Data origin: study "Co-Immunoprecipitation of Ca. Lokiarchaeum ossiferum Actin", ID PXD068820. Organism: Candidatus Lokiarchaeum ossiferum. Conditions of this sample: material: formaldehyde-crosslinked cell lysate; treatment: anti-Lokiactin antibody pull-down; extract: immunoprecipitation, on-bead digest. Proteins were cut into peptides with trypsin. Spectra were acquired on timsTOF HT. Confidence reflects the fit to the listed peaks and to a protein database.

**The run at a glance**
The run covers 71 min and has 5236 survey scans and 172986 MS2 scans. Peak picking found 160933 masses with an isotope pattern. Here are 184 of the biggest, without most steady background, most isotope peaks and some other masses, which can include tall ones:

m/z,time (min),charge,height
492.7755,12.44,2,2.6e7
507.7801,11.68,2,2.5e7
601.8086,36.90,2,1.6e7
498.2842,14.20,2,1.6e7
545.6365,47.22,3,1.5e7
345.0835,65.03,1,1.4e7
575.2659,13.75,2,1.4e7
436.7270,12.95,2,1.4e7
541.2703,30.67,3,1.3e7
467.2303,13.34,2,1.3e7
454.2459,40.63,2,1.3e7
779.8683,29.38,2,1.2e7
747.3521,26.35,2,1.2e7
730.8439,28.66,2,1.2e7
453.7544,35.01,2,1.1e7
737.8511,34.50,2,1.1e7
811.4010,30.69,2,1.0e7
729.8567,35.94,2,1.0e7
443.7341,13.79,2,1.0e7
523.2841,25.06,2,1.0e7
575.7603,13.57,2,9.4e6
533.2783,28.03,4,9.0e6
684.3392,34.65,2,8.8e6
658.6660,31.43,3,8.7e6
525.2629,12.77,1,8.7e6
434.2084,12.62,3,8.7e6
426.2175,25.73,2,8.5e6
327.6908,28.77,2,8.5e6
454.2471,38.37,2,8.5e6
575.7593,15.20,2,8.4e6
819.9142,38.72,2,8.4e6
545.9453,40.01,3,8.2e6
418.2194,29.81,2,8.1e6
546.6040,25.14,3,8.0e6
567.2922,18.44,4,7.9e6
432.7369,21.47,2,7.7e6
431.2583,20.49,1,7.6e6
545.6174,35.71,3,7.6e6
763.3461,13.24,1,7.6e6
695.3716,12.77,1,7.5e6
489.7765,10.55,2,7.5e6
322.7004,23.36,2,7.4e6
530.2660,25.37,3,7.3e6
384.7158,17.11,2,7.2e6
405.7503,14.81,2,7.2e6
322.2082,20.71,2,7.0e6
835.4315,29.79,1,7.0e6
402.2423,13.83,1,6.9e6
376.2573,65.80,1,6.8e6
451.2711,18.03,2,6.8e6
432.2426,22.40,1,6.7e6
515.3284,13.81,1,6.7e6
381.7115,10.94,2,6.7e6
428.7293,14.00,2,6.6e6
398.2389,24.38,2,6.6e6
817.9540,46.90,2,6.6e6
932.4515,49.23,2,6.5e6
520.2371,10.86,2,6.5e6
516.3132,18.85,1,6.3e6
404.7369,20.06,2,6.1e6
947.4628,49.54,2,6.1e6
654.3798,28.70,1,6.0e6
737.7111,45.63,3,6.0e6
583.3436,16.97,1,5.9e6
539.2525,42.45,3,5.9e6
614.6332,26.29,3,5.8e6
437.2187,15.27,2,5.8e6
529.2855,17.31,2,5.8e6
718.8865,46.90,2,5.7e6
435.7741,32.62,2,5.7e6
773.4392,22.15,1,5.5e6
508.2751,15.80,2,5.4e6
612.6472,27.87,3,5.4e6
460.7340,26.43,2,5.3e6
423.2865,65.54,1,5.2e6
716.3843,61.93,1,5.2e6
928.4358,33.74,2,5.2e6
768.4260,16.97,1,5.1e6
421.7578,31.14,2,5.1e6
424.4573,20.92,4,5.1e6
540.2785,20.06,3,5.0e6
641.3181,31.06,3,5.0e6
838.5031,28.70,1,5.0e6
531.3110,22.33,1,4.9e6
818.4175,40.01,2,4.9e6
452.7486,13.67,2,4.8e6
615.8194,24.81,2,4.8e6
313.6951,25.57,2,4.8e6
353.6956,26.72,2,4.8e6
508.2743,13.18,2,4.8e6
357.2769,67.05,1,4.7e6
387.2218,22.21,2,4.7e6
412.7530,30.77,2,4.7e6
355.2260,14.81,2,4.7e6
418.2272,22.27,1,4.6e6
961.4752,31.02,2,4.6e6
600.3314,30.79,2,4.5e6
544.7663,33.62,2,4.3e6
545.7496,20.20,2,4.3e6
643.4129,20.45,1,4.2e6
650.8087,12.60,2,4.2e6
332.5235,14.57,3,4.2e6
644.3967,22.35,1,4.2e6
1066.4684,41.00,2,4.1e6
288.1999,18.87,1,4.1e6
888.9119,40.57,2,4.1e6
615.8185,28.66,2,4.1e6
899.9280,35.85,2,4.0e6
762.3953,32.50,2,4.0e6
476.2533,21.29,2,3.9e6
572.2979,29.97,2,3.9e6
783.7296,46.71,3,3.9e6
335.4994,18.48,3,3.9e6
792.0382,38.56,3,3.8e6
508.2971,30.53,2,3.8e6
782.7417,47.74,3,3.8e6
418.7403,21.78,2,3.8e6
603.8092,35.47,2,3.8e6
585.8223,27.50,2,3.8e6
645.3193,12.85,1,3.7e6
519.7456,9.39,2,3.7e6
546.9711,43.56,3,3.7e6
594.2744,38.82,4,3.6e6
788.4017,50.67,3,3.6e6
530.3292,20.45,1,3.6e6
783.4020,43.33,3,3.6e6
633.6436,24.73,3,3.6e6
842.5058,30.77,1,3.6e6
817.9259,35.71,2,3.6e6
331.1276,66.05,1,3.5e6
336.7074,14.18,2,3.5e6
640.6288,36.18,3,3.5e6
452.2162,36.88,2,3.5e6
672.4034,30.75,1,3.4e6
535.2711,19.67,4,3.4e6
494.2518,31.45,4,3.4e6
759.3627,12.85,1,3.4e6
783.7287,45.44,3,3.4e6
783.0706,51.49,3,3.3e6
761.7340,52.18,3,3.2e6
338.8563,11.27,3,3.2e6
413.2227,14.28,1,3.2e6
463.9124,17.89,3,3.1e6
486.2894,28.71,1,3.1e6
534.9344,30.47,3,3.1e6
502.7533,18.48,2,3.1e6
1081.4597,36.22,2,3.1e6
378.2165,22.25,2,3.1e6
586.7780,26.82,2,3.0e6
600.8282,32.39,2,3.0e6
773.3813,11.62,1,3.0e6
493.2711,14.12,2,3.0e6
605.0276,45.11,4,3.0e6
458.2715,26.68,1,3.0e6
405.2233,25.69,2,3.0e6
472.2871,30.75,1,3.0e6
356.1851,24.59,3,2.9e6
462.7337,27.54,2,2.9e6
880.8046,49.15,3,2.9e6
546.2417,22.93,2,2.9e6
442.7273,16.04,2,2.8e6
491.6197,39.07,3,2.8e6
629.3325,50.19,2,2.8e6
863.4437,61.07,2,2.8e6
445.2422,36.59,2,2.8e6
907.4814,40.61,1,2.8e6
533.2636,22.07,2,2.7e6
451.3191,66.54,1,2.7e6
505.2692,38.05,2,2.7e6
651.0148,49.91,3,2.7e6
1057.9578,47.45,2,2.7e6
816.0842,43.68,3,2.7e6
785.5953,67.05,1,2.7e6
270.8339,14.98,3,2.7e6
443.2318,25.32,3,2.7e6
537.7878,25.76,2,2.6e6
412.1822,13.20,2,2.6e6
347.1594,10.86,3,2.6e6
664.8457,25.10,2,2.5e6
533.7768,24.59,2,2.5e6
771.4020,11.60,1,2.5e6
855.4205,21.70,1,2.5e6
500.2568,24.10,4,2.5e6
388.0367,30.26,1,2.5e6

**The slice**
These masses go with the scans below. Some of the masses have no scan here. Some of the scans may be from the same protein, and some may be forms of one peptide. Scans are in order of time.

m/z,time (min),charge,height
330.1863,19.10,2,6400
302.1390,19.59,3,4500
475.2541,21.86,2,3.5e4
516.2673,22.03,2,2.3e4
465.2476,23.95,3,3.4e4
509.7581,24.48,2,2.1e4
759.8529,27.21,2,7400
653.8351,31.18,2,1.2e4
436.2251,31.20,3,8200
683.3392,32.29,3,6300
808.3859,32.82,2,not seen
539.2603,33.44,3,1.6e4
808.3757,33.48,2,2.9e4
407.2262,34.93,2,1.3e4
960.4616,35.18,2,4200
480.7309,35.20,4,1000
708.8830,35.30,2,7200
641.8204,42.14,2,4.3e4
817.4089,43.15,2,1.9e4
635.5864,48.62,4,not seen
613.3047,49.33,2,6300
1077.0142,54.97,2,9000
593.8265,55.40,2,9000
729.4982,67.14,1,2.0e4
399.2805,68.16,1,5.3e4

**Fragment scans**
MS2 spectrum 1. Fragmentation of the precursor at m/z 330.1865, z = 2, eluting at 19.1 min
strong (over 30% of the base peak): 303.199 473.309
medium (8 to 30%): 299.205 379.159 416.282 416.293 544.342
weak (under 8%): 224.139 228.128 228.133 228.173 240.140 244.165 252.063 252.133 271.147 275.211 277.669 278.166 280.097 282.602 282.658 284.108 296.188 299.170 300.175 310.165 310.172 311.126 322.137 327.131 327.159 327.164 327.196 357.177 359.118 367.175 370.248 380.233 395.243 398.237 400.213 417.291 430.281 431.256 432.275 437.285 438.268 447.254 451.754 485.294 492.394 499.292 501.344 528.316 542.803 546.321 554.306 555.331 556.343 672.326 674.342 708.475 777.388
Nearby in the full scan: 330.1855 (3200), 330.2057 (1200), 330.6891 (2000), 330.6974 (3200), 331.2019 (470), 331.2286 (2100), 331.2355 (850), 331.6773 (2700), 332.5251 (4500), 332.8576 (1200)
Top hit: DAGIGVK [80%]
Ions assigned:
ion	m/z
GIG internal	228.133
AGIG internal	299.170
y3	303.199
b4	357.177
y4	416.282
y5	473.309
y6	544.342

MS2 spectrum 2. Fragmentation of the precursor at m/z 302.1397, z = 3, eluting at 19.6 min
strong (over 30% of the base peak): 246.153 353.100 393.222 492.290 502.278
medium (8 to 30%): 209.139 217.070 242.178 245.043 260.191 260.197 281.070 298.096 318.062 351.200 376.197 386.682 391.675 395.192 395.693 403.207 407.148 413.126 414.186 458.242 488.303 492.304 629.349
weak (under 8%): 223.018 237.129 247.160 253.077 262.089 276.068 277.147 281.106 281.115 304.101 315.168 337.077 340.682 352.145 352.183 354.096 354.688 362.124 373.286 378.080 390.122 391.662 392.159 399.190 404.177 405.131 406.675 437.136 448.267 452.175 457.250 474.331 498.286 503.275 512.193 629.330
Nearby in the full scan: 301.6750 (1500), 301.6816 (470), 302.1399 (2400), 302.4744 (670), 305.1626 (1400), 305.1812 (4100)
Top hit: DC[Carbamidomethyl]HVFAR [95%]
Ions assigned:
ion	m/z
y2	246.153
b2	276.068
y3-NH3	376.197
y6-NH3^2+	386.682
y3	393.222
y6^2+	395.192
b3	413.126
y4	492.290
b4	512.193
y5	629.349

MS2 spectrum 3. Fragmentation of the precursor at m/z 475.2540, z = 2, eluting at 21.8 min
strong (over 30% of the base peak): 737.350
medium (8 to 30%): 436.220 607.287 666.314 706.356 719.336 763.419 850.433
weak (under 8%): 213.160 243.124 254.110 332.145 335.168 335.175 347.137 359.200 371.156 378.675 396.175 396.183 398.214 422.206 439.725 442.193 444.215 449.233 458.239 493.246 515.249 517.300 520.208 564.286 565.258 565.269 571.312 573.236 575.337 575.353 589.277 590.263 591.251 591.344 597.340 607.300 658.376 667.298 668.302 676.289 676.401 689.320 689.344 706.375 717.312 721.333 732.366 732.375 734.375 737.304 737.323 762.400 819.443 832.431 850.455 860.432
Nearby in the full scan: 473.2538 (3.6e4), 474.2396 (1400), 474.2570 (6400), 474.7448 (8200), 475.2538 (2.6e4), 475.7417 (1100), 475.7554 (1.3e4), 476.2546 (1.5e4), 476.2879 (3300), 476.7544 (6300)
Top hit: VIATETGMK [99%]
Ions assigned:
ion	m/z
b2	213.160
TET internal	332.145
y3	335.175
y4	436.220
y5	565.269
y6	666.314
y7-H2O	719.336
y7	737.350
y8-H2O	832.431
y8	850.433

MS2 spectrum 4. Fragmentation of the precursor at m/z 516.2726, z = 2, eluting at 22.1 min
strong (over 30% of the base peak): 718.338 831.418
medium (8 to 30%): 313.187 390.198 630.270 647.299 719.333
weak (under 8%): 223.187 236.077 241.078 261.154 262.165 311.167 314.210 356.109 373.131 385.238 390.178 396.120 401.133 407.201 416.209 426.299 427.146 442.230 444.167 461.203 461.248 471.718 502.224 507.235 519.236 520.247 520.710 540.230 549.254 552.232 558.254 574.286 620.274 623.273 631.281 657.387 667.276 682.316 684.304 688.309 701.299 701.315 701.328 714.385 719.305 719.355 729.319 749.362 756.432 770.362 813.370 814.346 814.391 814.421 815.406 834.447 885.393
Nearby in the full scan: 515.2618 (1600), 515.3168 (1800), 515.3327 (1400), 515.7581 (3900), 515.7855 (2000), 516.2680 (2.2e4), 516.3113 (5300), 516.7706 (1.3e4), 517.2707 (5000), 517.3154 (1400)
Top hit: SLIAQEDQK [99%]
Ions assigned:
ion	m/z
IAQ internal	313.187
b3	314.210
b4	385.238
y3	390.198
y7-H2O^2+	407.201
y7^2+	416.209
IAQE internal	442.230
y4-NH3	502.224
y4	519.236
y5-NH3	630.270
y5	647.299
y6-NH3	701.315
y6	718.338
y7-NH3	814.391
y7	831.418

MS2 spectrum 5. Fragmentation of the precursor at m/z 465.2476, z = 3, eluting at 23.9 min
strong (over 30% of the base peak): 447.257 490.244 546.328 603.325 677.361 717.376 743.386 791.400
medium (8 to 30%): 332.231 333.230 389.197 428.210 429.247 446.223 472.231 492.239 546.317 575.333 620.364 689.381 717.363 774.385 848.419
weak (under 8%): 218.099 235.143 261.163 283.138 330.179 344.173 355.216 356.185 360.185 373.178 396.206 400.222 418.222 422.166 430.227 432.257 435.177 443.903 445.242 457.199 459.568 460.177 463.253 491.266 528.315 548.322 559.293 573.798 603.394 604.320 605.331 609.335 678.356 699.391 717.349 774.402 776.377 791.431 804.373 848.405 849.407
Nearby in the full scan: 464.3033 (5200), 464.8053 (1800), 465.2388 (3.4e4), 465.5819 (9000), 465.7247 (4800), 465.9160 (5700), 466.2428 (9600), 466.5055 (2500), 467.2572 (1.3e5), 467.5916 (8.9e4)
Top hit: RMTTINMVDGKK [99%]
Ions assigned:
ion	m/z
y6-H2O^2+	330.179
y3	332.231
b3	389.197
y7^2+	396.206
VDGK internal	400.222
y4-H2O	429.247
y4-NH3	430.227
y4	447.257
parent-NH3^3+	459.568
b4-H2O	472.231
b4	490.244
y5-H2O	528.315
y5	546.328
a5	575.333
b5	603.325
y6	677.361
a6	689.381
b6	717.376
y7-NH3	774.385
y7	791.400
b7	848.405

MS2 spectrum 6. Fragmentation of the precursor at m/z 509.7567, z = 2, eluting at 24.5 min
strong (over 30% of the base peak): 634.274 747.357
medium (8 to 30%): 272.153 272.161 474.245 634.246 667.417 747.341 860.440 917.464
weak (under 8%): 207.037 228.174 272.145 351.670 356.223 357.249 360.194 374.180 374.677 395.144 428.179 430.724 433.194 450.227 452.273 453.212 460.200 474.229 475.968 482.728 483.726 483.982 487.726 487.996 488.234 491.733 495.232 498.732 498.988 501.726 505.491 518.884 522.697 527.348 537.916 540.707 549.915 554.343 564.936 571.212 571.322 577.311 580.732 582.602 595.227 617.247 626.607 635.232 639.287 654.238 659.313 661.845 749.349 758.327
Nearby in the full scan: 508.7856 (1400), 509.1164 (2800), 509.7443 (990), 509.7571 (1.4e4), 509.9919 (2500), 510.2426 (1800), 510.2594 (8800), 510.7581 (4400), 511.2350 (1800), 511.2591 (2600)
Top hit: TGLLC[Carbamidomethyl]NNAR [99%]
Ions assigned:
ion	m/z
b3	272.161
y3	360.194
y6^2+	374.180
y7^2+	430.724
y4	474.245
y5-NH3	617.247
y5	634.274
b6	659.313
y6	747.357
y7	860.440
y8	917.464

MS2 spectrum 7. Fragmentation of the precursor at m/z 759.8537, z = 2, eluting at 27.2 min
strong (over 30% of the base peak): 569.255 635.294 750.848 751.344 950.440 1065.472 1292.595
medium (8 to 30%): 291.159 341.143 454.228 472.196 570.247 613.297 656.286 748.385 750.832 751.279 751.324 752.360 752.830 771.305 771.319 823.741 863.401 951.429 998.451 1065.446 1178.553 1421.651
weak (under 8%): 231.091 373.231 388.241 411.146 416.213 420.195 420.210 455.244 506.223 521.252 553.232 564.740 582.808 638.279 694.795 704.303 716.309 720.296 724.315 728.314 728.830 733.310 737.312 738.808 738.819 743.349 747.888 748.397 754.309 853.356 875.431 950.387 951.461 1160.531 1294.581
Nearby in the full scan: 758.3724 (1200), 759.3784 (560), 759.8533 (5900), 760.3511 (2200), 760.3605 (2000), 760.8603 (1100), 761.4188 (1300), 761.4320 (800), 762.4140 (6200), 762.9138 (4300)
Top hit: PENLDSDLNTESGK [99%]
Ions assigned:
ion	m/z
b3	341.143
y4	420.210
b4	454.228
y5	521.252
b5	569.255
y6	635.294
b6-H2O	638.279
b6	656.286
y7	748.385
parent-H2O^2+	750.848
parent-NH3^2+	751.344
b7	771.319
y8	863.401
y9	950.440
b9	998.451
y10	1065.472
y11-H2O	1160.531
y11	1178.553
y12	1292.595
y13	1421.651

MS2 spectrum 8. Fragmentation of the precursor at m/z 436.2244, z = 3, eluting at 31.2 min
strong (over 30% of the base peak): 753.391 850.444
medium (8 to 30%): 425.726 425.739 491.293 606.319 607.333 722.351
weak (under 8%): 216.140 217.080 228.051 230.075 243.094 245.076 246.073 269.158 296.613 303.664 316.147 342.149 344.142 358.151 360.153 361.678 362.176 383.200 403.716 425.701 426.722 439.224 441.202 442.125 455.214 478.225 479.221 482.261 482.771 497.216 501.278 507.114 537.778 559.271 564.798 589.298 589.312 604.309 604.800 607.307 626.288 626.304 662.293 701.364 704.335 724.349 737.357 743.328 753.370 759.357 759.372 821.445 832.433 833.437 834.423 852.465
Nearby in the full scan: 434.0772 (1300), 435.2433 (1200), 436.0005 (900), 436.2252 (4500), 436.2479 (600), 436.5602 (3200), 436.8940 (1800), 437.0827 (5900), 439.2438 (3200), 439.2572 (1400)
Top hit: VDEIPFDSTRK [99%]
Ions assigned:
ion	m/z
DE-CO internal	217.080
DE internal	245.076
y5^2+	303.664
a3	316.147
b3	344.142
PFD internal	360.153
y7^2+	425.726
b4-H2O	439.224
DEIP internal	455.214
y8^2+	482.261
y4	491.293
y9-H2O^2+	537.778
y5-NH3	589.298
y10^2+	604.309
y5	606.319
b6	701.364
PFDSTR internal	704.335
y6	753.391
y7-H2O	832.433
y7-H2O iso1	833.437
y7	850.444

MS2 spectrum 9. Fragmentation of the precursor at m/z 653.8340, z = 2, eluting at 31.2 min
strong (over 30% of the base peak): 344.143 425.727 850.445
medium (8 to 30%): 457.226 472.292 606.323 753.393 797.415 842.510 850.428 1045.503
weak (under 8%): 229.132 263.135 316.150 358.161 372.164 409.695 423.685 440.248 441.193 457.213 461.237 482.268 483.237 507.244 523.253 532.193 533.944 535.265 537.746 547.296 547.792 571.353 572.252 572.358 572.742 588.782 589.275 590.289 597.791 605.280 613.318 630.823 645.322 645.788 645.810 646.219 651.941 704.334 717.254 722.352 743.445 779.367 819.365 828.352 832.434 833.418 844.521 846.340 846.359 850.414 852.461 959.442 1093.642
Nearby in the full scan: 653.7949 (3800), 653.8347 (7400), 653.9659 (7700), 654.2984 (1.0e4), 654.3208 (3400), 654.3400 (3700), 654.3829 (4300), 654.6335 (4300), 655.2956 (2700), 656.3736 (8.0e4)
Same neutral mass as scan 8, in a different charge state and at about the same time. The peaks in common include scan 8's b3, y5, y6, y7, y7^2+ and y8^2+.
Top hit: VDEIPFDSTRK [90%]
Ions assigned:
ion	m/z
a3	316.150
b3	344.143
DEI internal	358.161
y7^2+	425.727
b4	457.226
y8^2+	482.268
y5	606.323
parent-NH3^2+	645.322
PFDSTR internal	704.334
y6	753.393
y7-H2O	832.434
y7-NH3	833.418
y7	850.445

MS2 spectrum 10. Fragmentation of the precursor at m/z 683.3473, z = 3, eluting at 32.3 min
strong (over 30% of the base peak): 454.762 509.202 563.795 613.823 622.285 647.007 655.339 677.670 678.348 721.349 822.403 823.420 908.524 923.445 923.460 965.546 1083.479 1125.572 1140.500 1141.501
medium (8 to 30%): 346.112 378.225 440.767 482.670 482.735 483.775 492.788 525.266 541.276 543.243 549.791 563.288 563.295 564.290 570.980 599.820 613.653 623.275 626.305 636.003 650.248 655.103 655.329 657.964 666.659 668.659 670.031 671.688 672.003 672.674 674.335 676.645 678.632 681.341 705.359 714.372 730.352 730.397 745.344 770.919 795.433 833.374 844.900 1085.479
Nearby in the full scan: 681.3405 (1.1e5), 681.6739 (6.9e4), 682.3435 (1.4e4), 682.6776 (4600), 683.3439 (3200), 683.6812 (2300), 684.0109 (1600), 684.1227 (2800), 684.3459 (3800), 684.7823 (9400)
Top hit: KLHSVETLGC[Carbamidomethyl]TTVIC[Carbamidomethyl]SDK [90%]
Ions assigned:
ion	m/z
b8^2+	454.762
y4	509.202
b10^2+	563.288
y5	622.285
b12-H2O^2+	655.329
parent-NH3^3+	677.670
b13-NH3^2+	705.359
y6	721.349
b7	795.433
y7	822.403
b8	908.524
y8	923.445
b9	965.546
y9	1083.479
b10	1125.572
y10	1140.500

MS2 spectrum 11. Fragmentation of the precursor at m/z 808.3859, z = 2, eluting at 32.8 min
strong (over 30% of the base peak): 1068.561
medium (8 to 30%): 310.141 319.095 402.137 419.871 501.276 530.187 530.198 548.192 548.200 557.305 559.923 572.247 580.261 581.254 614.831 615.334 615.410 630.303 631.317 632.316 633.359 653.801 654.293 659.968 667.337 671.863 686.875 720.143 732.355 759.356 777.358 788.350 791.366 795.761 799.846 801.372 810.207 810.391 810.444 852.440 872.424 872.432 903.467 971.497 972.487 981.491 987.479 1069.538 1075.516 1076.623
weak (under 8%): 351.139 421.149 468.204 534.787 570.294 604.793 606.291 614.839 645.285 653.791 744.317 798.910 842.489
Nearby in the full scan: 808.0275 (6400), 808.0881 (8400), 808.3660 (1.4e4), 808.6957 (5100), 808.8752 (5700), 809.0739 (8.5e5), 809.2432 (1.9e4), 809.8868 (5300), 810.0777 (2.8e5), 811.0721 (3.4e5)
Top hit: [Acetyl]-M[Oxidation]ETQPVIEEPQEK [99%]
Ions assigned:
ion	m/z
b2	319.095
b3-H2O	402.137
y4	501.276
b4-H2O	530.187
y9^2+	534.787
b4	548.200
b5-CH4SO	581.254
y5	630.303
b6	744.317
y6	759.356
y7	872.432
y8	971.497
y9	1068.561

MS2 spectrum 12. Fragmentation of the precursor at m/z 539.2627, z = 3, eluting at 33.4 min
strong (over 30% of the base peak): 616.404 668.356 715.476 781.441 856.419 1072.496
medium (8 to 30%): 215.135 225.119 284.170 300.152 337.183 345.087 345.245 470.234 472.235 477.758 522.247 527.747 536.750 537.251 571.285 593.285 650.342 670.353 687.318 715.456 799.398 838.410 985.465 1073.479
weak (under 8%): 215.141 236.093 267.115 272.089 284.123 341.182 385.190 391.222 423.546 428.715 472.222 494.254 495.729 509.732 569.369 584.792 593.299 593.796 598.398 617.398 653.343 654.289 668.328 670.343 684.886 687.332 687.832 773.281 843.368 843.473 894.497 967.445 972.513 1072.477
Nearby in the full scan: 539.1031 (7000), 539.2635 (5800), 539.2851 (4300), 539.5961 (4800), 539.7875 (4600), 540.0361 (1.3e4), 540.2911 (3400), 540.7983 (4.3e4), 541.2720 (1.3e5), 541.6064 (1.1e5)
Top hit: ELGMISEGEVTHEGK [99%]
Ions assigned:
ion	m/z
a2	215.141
b3	300.152
y8^2+	428.715
y4	470.234
y10-H2O^2+	527.747
y10^2+	536.750
y10^2+ iso1	537.251
y5	571.285
y11^2+	593.285
y6	670.353
y13^2+	687.318
y7	799.398
y8-H2O	838.410
y8	856.419
y9-H2O	967.445
y9	985.465
y10	1072.496

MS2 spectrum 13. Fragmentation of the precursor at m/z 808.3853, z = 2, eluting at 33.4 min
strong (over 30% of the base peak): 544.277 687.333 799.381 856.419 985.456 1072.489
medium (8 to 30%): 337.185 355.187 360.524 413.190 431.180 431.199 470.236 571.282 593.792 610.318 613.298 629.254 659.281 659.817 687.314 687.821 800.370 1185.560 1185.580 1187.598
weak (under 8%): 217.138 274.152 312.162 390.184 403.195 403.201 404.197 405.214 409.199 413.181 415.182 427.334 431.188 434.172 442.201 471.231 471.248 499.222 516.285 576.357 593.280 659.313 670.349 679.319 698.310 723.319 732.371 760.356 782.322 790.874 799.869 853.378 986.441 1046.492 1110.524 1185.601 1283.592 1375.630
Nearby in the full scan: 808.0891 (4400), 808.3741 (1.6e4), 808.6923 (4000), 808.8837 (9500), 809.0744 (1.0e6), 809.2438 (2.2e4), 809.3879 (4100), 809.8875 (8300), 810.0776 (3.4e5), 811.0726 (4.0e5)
The same neutral mass as scan 12, at another charge and at about the same time. The peaks in common include scan 12's y5, y6, y7, y8, y9, y10, y11^2+ and y13^2+.
Top hit: ELGMISEGEVTHEGK [99%]
Ions assigned:
ion	m/z
a4	403.201
b4-H2O	413.181
EGEV internal	415.182
b4	431.199
y4	470.236
a5	516.285
b5	544.277
y5	571.282
y11^2+	593.280
b6-H2O	613.298
y6	670.349
y13^2+	687.314
b7	760.356
y7	799.381
parent-NH3^2+	799.869
y8	856.419
y9	985.456
y10	1072.489
y11	1185.580
b12	1283.592

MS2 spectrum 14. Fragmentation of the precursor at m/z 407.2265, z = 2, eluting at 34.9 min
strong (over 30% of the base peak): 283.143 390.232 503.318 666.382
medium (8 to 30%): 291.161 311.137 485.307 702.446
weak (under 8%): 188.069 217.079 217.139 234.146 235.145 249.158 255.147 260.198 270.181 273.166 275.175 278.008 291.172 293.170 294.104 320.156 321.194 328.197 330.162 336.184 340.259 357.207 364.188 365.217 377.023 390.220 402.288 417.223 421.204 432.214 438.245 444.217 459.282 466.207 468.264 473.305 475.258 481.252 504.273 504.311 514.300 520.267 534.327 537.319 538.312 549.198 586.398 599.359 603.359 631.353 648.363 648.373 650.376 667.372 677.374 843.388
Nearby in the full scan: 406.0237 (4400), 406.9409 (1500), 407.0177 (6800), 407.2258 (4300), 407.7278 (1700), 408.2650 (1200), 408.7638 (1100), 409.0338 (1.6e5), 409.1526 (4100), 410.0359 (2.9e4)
Top hit: FYLVGSK [99%]
Ions assigned:
ion	m/z
y2	234.146
LVG internal	270.181
a2	283.143
y3	291.161
b2	311.137
y4	390.232
y5-H2O	485.307
y5	503.318
y6-H2O	648.373
y6	666.382

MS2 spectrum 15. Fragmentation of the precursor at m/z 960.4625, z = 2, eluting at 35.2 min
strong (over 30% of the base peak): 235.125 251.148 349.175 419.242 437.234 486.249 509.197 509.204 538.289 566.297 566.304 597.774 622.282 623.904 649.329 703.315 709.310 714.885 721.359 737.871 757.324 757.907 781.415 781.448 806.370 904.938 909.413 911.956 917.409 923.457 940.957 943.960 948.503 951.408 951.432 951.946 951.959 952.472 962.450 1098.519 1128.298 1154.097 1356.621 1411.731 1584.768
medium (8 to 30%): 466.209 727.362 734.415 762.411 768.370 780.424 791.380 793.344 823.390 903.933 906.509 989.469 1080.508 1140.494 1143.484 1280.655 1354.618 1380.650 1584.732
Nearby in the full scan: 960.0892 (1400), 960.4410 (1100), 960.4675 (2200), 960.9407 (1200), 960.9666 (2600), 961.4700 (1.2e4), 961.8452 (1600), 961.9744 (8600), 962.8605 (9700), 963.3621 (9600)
Compared with scan 10, this peptide measures about 128.11 Da lighter. Shared peaks include that scan's y4, y5, y6, y8 and y10. Moved by the same mass: scan 10's b8 to 780.424 (b7 here).
Top hit: LHSVETLGC[Carbamidomethyl]TTVIC[Carbamidomethyl]SDK [99%]
Ions assigned:
ion	m/z
b2	251.148
y3	349.175
b4-H2O	419.242
y4	509.204
b5	566.297
y5	622.282
b6-H2O	649.329
y6	721.359
b7-H2O	762.411
b7	780.424
y16^2+	903.933
y8	923.457
parent-NH3^2+	951.946
b10-H2O	1080.508
b10	1098.519
y10	1140.494
b12-H2O	1280.655
y12	1354.618
b13	1411.731

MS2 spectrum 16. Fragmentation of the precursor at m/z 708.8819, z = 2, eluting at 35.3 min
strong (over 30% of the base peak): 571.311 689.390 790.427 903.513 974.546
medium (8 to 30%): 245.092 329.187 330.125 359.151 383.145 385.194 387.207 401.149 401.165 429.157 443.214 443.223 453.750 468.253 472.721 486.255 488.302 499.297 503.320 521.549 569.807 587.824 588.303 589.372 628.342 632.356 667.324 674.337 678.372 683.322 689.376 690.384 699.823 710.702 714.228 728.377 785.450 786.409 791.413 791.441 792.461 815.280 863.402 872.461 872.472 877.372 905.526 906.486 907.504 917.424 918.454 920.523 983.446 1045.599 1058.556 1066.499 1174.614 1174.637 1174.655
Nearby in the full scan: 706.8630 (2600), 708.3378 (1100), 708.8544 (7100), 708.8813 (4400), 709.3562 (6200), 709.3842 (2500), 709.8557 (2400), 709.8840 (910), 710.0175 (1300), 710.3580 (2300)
Top hit: IEEAALTGESVAVK [99%]
Ions assigned:
ion	m/z
y8-NH3^2+	387.207
EEAA internal	401.165
b4	443.214
y5	503.320
y12^2+	587.824
y6	632.356
y7	689.376
b7	728.377
y8	790.427
y9	903.513
y10	974.546
y11	1045.599
y12	1174.637

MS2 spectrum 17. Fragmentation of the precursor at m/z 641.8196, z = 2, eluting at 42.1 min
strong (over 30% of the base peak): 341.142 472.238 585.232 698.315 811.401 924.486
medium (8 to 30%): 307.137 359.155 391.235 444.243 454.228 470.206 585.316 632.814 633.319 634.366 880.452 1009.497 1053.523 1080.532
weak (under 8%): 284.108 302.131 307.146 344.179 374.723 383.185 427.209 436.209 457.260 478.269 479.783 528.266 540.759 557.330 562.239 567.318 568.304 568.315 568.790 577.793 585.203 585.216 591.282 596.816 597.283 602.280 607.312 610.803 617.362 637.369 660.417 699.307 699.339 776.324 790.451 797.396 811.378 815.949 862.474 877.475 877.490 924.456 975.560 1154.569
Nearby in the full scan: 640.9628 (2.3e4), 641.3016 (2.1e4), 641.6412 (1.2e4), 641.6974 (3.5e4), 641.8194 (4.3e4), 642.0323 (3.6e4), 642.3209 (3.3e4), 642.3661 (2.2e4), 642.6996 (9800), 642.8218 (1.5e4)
Top hit: GATEIILDYC[Carbamidomethyl]K [99%]
Ions assigned:
ion	m/z
y2	307.146
b4-H2O	341.142
TEI internal	344.179
b4	359.155
a5	444.243
b5-H2O	454.228
y3	470.206
b5	472.238
a6	557.330
b6-H2O	567.318
y9-H2O^2+	568.790
y9^2+	577.793
y4	585.232
b6	585.316
parent-H2O^2+	632.814
parent-H2O^2+ iso1	633.319
y5	698.315
y6	811.401
y7	924.486
y8	1053.523
y9	1154.569

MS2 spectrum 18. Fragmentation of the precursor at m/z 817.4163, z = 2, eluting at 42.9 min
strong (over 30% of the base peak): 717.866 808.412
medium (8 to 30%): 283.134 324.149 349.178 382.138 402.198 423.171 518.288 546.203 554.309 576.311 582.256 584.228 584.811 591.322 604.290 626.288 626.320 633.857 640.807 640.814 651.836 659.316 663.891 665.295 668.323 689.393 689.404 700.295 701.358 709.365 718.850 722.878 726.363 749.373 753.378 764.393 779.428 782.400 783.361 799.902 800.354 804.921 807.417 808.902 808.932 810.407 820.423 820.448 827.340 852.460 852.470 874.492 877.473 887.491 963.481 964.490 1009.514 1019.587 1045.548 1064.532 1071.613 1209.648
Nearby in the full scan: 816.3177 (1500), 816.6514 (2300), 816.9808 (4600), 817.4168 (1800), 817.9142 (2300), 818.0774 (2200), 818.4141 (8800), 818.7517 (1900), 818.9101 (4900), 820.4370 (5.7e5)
Top hit: NANVGVAMGITGTDVSK [60%]
Ions assigned:
ion	m/z
b7	626.320
parent-H2O^2+	808.412
parent-NH3^2+	808.902
y8	820.448
y9	877.473

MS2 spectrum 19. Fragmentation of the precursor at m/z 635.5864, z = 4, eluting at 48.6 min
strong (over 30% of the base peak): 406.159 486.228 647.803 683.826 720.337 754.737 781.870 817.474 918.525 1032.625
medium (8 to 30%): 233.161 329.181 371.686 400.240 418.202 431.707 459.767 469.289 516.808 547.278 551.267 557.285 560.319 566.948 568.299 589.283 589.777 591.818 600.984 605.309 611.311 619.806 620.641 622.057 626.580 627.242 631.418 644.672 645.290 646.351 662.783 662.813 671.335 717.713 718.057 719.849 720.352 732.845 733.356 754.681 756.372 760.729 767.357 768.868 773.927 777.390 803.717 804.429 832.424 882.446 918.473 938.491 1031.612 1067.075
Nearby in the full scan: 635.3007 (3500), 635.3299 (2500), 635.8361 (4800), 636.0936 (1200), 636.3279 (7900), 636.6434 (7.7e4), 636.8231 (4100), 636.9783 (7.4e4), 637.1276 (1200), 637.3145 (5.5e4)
Top hit: LFEESNFKIEEAALTGESVAVKK [60%]
Ions assigned:
ion	m/z
a2	233.161
y8-H2O^2+	400.240
FEE internal	406.159
y9^2+	459.767
y6	631.418
b11^2+	683.826
y8	817.474
y9	918.525
y10	1031.612
y10 iso1	1032.625
y20-NH3^2+	1067.075

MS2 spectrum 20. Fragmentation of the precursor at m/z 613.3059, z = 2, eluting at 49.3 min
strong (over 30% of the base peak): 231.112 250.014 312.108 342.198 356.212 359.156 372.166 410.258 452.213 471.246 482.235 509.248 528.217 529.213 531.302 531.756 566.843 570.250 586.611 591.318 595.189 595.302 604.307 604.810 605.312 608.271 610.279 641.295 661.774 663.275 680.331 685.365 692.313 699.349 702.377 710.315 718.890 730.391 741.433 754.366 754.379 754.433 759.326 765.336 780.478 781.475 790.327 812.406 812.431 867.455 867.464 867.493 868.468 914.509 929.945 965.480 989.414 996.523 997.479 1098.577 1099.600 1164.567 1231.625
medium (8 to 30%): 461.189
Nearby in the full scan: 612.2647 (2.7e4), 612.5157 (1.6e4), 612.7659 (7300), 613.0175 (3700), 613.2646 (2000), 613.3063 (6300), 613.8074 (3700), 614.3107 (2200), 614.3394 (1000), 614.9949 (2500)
Against scan 17, the neutral mass is about 57.03 Da lighter. The peaks in common include scan 17's b4. Moved by the same mass: scan 17's y4 to 528.217, y5 to 641.295, y6 to 754.379, y7 to 867.464.
Top hit: GATEIILDYCK [85%]
Ions assigned:
ion	m/z
b4	359.156
y4	528.217
parent-H2O^2+	604.307
parent-H2O^2+ iso1	604.810
parent-H2O^2+ iso2	605.312
y5	641.295
y6	754.379
y7	867.464

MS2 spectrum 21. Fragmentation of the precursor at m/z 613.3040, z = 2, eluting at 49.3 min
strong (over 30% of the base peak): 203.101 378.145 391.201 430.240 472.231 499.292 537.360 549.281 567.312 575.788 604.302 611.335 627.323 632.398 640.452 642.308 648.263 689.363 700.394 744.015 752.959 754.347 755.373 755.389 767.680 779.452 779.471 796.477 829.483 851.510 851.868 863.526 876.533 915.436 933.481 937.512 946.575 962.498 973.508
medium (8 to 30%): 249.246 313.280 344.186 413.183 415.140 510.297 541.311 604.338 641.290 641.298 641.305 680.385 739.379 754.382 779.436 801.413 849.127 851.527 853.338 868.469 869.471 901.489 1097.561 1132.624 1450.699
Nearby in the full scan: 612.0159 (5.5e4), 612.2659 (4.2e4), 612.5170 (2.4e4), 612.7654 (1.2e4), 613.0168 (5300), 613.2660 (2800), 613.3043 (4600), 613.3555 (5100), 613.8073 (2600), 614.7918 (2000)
Top hit: GATEIILDYCK [40%]
Ions assigned:
ion	m/z
y3	413.183
b5	472.231
y9^2+	549.281
b6-H2O	567.312
y10-H2O^2+	575.788
parent-H2O^2+	604.302
y5	641.298
y6	754.382
y9	1097.561

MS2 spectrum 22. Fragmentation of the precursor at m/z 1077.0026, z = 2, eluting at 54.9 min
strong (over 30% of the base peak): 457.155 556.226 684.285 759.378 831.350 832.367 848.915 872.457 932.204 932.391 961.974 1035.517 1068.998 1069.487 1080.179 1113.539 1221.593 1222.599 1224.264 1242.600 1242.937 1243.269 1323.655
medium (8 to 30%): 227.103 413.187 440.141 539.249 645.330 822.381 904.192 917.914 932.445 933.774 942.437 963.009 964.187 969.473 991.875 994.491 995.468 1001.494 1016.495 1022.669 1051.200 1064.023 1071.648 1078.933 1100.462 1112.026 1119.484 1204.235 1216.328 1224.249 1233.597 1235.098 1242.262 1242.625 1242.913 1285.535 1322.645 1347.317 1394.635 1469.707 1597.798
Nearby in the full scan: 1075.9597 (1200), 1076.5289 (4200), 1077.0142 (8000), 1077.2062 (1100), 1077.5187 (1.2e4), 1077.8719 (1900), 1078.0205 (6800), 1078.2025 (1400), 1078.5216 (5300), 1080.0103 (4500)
Top hit: DDPEVQFTWYINNEQVR [99%]
Ions assigned:
ion	m/z
PE internal	227.103
b4	457.155
b5	556.226
y5	645.330
b6	684.285
y6	759.378
b7	831.350
y13^2+	848.915
y7	872.457
b8	932.391
y15^2+	961.974
y8	1035.517
b9-H2O	1100.462
y9	1221.593
y9 iso1	1222.599
y10	1322.645
b11	1394.635
y11	1469.707
y12	1597.798

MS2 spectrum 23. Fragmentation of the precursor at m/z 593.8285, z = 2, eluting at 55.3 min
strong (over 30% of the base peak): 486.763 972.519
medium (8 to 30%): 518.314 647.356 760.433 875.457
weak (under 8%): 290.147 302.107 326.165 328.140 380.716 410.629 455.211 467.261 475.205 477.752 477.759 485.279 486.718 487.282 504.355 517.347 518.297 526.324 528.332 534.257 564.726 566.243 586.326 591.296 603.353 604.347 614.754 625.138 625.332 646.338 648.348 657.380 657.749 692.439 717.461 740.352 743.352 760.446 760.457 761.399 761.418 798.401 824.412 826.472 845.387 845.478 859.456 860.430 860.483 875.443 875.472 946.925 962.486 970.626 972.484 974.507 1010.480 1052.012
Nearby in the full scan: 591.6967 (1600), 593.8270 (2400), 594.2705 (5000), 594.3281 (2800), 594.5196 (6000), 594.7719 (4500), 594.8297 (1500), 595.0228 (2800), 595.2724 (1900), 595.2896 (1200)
Top hit: TIPDLEMVLR [98%]
Ions assigned:
ion	m/z
y6^2+	380.716
PDLE internal	455.211
y8-H2O^2+	477.759
y8^2+	486.763
y4	518.314
y5	647.356
y6	760.433
y7	875.472
y8	972.519

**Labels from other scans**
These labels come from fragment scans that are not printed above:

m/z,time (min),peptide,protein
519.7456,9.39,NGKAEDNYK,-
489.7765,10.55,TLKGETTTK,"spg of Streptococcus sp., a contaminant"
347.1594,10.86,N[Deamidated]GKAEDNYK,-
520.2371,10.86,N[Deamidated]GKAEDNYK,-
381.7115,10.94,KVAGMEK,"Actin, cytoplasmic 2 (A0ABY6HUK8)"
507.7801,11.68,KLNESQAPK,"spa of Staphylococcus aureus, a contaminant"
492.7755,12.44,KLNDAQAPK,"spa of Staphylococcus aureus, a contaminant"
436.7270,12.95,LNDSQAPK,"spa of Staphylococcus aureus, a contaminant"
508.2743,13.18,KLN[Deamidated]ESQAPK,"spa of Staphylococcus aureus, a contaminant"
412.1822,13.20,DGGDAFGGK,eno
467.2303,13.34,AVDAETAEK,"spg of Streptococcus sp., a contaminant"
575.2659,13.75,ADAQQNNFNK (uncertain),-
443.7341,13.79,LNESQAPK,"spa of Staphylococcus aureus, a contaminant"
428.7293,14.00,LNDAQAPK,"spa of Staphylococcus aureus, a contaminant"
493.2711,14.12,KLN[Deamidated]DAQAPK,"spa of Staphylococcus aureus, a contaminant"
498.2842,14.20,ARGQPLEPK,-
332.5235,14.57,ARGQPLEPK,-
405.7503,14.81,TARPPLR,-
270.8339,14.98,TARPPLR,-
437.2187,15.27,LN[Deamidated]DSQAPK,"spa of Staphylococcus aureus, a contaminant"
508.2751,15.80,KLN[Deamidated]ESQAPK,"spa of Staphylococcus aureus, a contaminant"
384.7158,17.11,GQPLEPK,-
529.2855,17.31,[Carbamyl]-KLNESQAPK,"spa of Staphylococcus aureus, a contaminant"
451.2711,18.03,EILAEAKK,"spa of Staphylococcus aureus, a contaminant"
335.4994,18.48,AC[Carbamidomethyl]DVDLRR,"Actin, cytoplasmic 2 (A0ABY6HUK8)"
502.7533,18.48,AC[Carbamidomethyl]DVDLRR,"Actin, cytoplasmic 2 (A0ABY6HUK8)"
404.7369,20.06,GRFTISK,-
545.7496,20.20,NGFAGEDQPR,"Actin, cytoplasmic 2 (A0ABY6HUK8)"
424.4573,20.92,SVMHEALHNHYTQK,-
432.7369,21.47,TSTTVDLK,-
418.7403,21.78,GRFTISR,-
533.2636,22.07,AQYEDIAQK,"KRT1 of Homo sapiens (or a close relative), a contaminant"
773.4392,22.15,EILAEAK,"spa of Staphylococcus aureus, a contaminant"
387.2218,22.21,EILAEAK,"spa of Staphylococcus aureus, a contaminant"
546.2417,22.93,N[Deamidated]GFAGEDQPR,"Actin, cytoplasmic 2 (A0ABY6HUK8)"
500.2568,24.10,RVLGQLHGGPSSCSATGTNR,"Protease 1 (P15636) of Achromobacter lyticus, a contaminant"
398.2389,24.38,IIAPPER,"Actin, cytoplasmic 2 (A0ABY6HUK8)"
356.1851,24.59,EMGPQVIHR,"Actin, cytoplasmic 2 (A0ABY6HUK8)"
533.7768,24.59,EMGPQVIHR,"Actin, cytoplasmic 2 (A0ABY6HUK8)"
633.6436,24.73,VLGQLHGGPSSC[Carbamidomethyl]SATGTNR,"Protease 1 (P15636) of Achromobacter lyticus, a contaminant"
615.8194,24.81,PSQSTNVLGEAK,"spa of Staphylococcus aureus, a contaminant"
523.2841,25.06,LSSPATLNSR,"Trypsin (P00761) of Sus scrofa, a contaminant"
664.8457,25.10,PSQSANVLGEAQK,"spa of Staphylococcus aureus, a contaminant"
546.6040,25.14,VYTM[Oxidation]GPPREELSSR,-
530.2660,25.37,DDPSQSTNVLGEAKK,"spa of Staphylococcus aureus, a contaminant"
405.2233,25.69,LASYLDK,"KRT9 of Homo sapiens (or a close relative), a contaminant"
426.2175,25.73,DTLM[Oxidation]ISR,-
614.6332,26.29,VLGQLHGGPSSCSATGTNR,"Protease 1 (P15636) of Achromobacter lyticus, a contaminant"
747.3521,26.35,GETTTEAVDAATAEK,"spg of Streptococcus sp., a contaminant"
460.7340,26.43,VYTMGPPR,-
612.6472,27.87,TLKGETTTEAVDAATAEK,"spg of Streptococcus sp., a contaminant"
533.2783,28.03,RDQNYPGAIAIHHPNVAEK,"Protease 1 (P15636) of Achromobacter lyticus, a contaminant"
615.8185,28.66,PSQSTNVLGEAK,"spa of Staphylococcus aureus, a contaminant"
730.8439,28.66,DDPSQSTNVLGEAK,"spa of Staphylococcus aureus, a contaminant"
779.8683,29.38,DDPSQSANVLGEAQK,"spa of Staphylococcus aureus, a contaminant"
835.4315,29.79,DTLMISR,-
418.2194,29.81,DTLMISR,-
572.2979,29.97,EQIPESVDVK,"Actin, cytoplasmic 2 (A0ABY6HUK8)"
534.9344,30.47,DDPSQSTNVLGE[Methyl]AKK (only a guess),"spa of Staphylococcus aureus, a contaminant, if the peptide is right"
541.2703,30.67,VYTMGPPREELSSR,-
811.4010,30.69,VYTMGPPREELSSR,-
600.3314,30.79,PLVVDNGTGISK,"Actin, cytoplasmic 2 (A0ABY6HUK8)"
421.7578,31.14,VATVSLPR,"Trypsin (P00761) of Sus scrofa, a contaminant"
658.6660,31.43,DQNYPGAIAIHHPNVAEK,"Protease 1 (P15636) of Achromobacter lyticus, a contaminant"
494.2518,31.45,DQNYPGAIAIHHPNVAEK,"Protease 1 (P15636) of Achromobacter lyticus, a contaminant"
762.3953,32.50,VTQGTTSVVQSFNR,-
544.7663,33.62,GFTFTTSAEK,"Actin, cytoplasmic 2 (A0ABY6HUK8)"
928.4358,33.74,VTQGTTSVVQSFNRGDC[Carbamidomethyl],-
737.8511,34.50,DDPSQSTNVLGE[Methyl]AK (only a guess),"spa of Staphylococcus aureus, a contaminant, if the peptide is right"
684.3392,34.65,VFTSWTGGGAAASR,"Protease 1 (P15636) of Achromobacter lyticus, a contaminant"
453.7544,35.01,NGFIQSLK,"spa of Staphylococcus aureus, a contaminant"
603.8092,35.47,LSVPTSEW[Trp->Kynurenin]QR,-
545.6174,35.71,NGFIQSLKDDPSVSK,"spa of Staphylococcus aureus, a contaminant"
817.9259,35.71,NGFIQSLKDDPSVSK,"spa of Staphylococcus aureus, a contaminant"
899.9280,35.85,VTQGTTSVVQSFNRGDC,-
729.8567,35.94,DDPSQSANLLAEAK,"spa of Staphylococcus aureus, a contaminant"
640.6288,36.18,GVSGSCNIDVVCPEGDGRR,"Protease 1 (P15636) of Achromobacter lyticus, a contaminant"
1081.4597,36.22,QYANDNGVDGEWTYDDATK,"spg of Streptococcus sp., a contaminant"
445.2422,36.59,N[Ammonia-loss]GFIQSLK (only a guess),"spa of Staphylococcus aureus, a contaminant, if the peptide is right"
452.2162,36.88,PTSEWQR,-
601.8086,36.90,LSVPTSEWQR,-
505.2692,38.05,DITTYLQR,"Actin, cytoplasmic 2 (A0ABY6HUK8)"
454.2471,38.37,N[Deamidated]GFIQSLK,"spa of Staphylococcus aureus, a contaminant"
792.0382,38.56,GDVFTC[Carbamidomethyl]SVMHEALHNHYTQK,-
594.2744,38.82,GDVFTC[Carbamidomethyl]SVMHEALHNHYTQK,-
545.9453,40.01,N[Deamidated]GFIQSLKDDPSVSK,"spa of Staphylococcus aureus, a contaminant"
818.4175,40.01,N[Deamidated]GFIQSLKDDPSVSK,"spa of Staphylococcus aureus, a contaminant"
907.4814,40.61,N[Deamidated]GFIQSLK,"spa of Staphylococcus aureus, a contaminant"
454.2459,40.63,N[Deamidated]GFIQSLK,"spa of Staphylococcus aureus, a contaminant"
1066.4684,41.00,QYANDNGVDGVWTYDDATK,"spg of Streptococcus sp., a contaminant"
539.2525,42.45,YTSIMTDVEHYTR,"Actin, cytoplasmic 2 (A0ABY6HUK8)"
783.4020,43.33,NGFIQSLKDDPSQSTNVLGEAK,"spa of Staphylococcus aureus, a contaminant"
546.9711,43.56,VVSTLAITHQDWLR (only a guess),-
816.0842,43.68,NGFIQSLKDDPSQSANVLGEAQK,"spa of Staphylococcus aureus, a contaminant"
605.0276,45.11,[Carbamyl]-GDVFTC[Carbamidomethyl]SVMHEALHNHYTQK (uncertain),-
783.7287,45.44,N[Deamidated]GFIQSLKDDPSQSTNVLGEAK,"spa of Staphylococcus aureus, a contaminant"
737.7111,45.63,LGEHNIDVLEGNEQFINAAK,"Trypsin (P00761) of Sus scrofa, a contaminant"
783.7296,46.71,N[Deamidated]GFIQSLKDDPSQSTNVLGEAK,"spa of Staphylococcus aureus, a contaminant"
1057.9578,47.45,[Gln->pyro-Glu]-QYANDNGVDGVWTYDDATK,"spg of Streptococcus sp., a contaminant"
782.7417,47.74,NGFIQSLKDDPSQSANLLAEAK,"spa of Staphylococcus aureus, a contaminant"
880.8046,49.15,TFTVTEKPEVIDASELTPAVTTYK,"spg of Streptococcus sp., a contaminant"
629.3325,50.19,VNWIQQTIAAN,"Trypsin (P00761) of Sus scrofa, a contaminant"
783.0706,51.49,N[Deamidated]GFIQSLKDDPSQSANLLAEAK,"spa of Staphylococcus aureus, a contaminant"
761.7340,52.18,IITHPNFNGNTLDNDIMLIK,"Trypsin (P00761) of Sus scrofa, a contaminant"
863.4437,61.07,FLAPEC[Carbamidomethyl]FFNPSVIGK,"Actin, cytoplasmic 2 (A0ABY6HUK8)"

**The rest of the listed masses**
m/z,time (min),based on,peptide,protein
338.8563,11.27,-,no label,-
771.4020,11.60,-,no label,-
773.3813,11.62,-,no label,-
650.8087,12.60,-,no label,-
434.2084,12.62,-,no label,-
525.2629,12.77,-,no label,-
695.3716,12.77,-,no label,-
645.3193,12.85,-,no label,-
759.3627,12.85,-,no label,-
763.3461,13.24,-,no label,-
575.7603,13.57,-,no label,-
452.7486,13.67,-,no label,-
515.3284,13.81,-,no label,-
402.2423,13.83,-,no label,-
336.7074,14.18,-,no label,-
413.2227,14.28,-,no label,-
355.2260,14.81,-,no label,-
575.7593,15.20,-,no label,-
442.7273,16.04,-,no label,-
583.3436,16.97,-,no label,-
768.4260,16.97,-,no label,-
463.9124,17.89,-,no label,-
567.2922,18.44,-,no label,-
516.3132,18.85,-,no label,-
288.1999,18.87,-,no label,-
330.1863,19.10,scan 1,DAGIGVK (uncertain),"Potassium-transporting ATPase ATP-binding subunit (A0ABY6HPD0), if the peptide is right"
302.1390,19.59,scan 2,DC[Carbamidomethyl]HVFAR,Potassium-transporting ATPase ATP-binding subunit (A0ABY6HPD0)
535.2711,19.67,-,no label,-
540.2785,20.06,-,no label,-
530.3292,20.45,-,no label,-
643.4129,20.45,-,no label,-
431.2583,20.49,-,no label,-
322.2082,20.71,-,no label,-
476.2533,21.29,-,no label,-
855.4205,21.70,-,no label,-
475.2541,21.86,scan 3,VIATETGMK,Potassium-transporting ATPase ATP-binding subunit (A0ABY6HPD0)
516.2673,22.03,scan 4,SLIAQEDQK,GTP-binding protein (A0ABY6HUQ5)
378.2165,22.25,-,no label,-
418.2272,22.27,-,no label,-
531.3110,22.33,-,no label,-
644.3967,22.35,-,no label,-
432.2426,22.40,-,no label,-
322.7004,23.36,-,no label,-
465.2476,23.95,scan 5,RMTTINMVDGKK,Potassium-transporting ATPase ATP-binding subunit (A0ABY6HPD0)
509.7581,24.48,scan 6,TGLLC[Carbamidomethyl]NNAR,Potassium-transporting ATPase ATP-binding subunit (A0ABY6HPD0)
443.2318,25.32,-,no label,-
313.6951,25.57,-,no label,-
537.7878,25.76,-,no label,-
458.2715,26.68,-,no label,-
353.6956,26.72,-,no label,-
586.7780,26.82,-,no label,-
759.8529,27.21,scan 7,PENLDSDLNTESGK,GTP-binding protein (A0ABY6HUQ5)
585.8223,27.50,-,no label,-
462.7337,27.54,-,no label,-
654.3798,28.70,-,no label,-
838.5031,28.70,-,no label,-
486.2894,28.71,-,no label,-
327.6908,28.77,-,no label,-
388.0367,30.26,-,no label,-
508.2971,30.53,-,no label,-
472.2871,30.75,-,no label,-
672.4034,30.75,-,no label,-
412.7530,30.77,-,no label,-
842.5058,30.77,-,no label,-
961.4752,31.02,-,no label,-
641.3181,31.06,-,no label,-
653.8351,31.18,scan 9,VDEIPFDSTRK,Potassium-transporting ATPase ATP-binding subunit (A0ABY6HPD0)
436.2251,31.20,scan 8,VDEIPFDSTRK,Potassium-transporting ATPase ATP-binding subunit (A0ABY6HPD0)
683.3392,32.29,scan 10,KLHSVETLGC[Carbamidomethyl]TTVIC[Carbamidomethyl]SDK,Potassium-transporting ATPase ATP-binding subunit (A0ABY6HPD0)
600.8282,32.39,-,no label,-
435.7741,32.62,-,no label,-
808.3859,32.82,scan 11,[Acetyl]-M[Oxidation]ETQPVIEEPQEK,Potassium-transporting ATPase ATP-binding subunit (A0ABY6HPD0)
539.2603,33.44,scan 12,ELGMISEGEVTHEGK,Potassium-transporting ATPase ATP-binding subunit (A0ABY6HPD0)
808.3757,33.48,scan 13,ELGMISEGEVTHEGK,Potassium-transporting ATPase ATP-binding subunit (A0ABY6HPD0)
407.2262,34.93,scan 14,FYLVGSK,GTP-binding protein (A0ABY6HUQ5)
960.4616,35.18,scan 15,LHSVETLGC[Carbamidomethyl]TTVIC[Carbamidomethyl]SDK,Potassium-transporting ATPase ATP-binding subunit (A0ABY6HPD0)
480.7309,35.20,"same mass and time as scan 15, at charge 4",LHSVETLGC[Carbamidomethyl]TTVIC[Carbamidomethyl]SDK,Potassium-transporting ATPase ATP-binding subunit (A0ABY6HPD0)
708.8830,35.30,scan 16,IEEAALTGESVAVK,Potassium-transporting ATPase ATP-binding subunit (A0ABY6HPD0)
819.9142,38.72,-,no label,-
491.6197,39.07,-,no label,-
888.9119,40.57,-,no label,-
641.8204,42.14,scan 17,GATEIILDYC[Carbamidomethyl]K,Potassium-transporting ATPase ATP-binding subunit (A0ABY6HPD0)
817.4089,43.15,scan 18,NANVGVAMGITGTDVSK (uncertain),"Potassium-transporting ATPase ATP-binding subunit (A0ABY6HPD0), if the peptide is right"
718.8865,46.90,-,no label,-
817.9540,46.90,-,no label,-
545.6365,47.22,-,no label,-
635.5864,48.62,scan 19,LFEESNFKIEEAALTGESVAVKK (uncertain),"Potassium-transporting ATPase ATP-binding subunit (A0ABY6HPD0), if the peptide is right"
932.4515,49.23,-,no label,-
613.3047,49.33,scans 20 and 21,GATEIILDYCK,Potassium-transporting ATPase ATP-binding subunit (A0ABY6HPD0)
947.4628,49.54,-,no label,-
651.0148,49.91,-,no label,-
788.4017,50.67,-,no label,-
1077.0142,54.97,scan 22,DDPEVQFTWYINNEQVR,-
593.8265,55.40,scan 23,TIPDLEMVLR,Potassium-transporting ATPase ATP-binding subunit (A0ABY6HPD0)
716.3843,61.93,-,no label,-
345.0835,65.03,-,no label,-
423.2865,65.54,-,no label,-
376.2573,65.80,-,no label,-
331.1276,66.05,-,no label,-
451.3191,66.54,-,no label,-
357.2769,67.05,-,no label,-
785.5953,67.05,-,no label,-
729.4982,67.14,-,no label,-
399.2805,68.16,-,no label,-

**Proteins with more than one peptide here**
- Scans 2, 3, 5, 6, 8, 9, 10, 11, 12, 13, 15, 16, 17, 20 and 23: 12 peptides of Potassium-transporting ATPase ATP-binding subunit (NEF87_001576, A0ABY6HPD0). These scans cover residues 1-13, 182-195, 228-236, 344-361, 406-424, 463-485, 491-501, 603-617 and 629-635 of its 961 residues. Scans 1, 18, 19 and 21 may belong here too.
- Scans 4, 7 and 14: 3 peptides of GTP-binding protein (NEF87_003528, A0ABY6HUQ5). These scans cover residues 2-15, 136-142 and 191-199 of its 199 residues.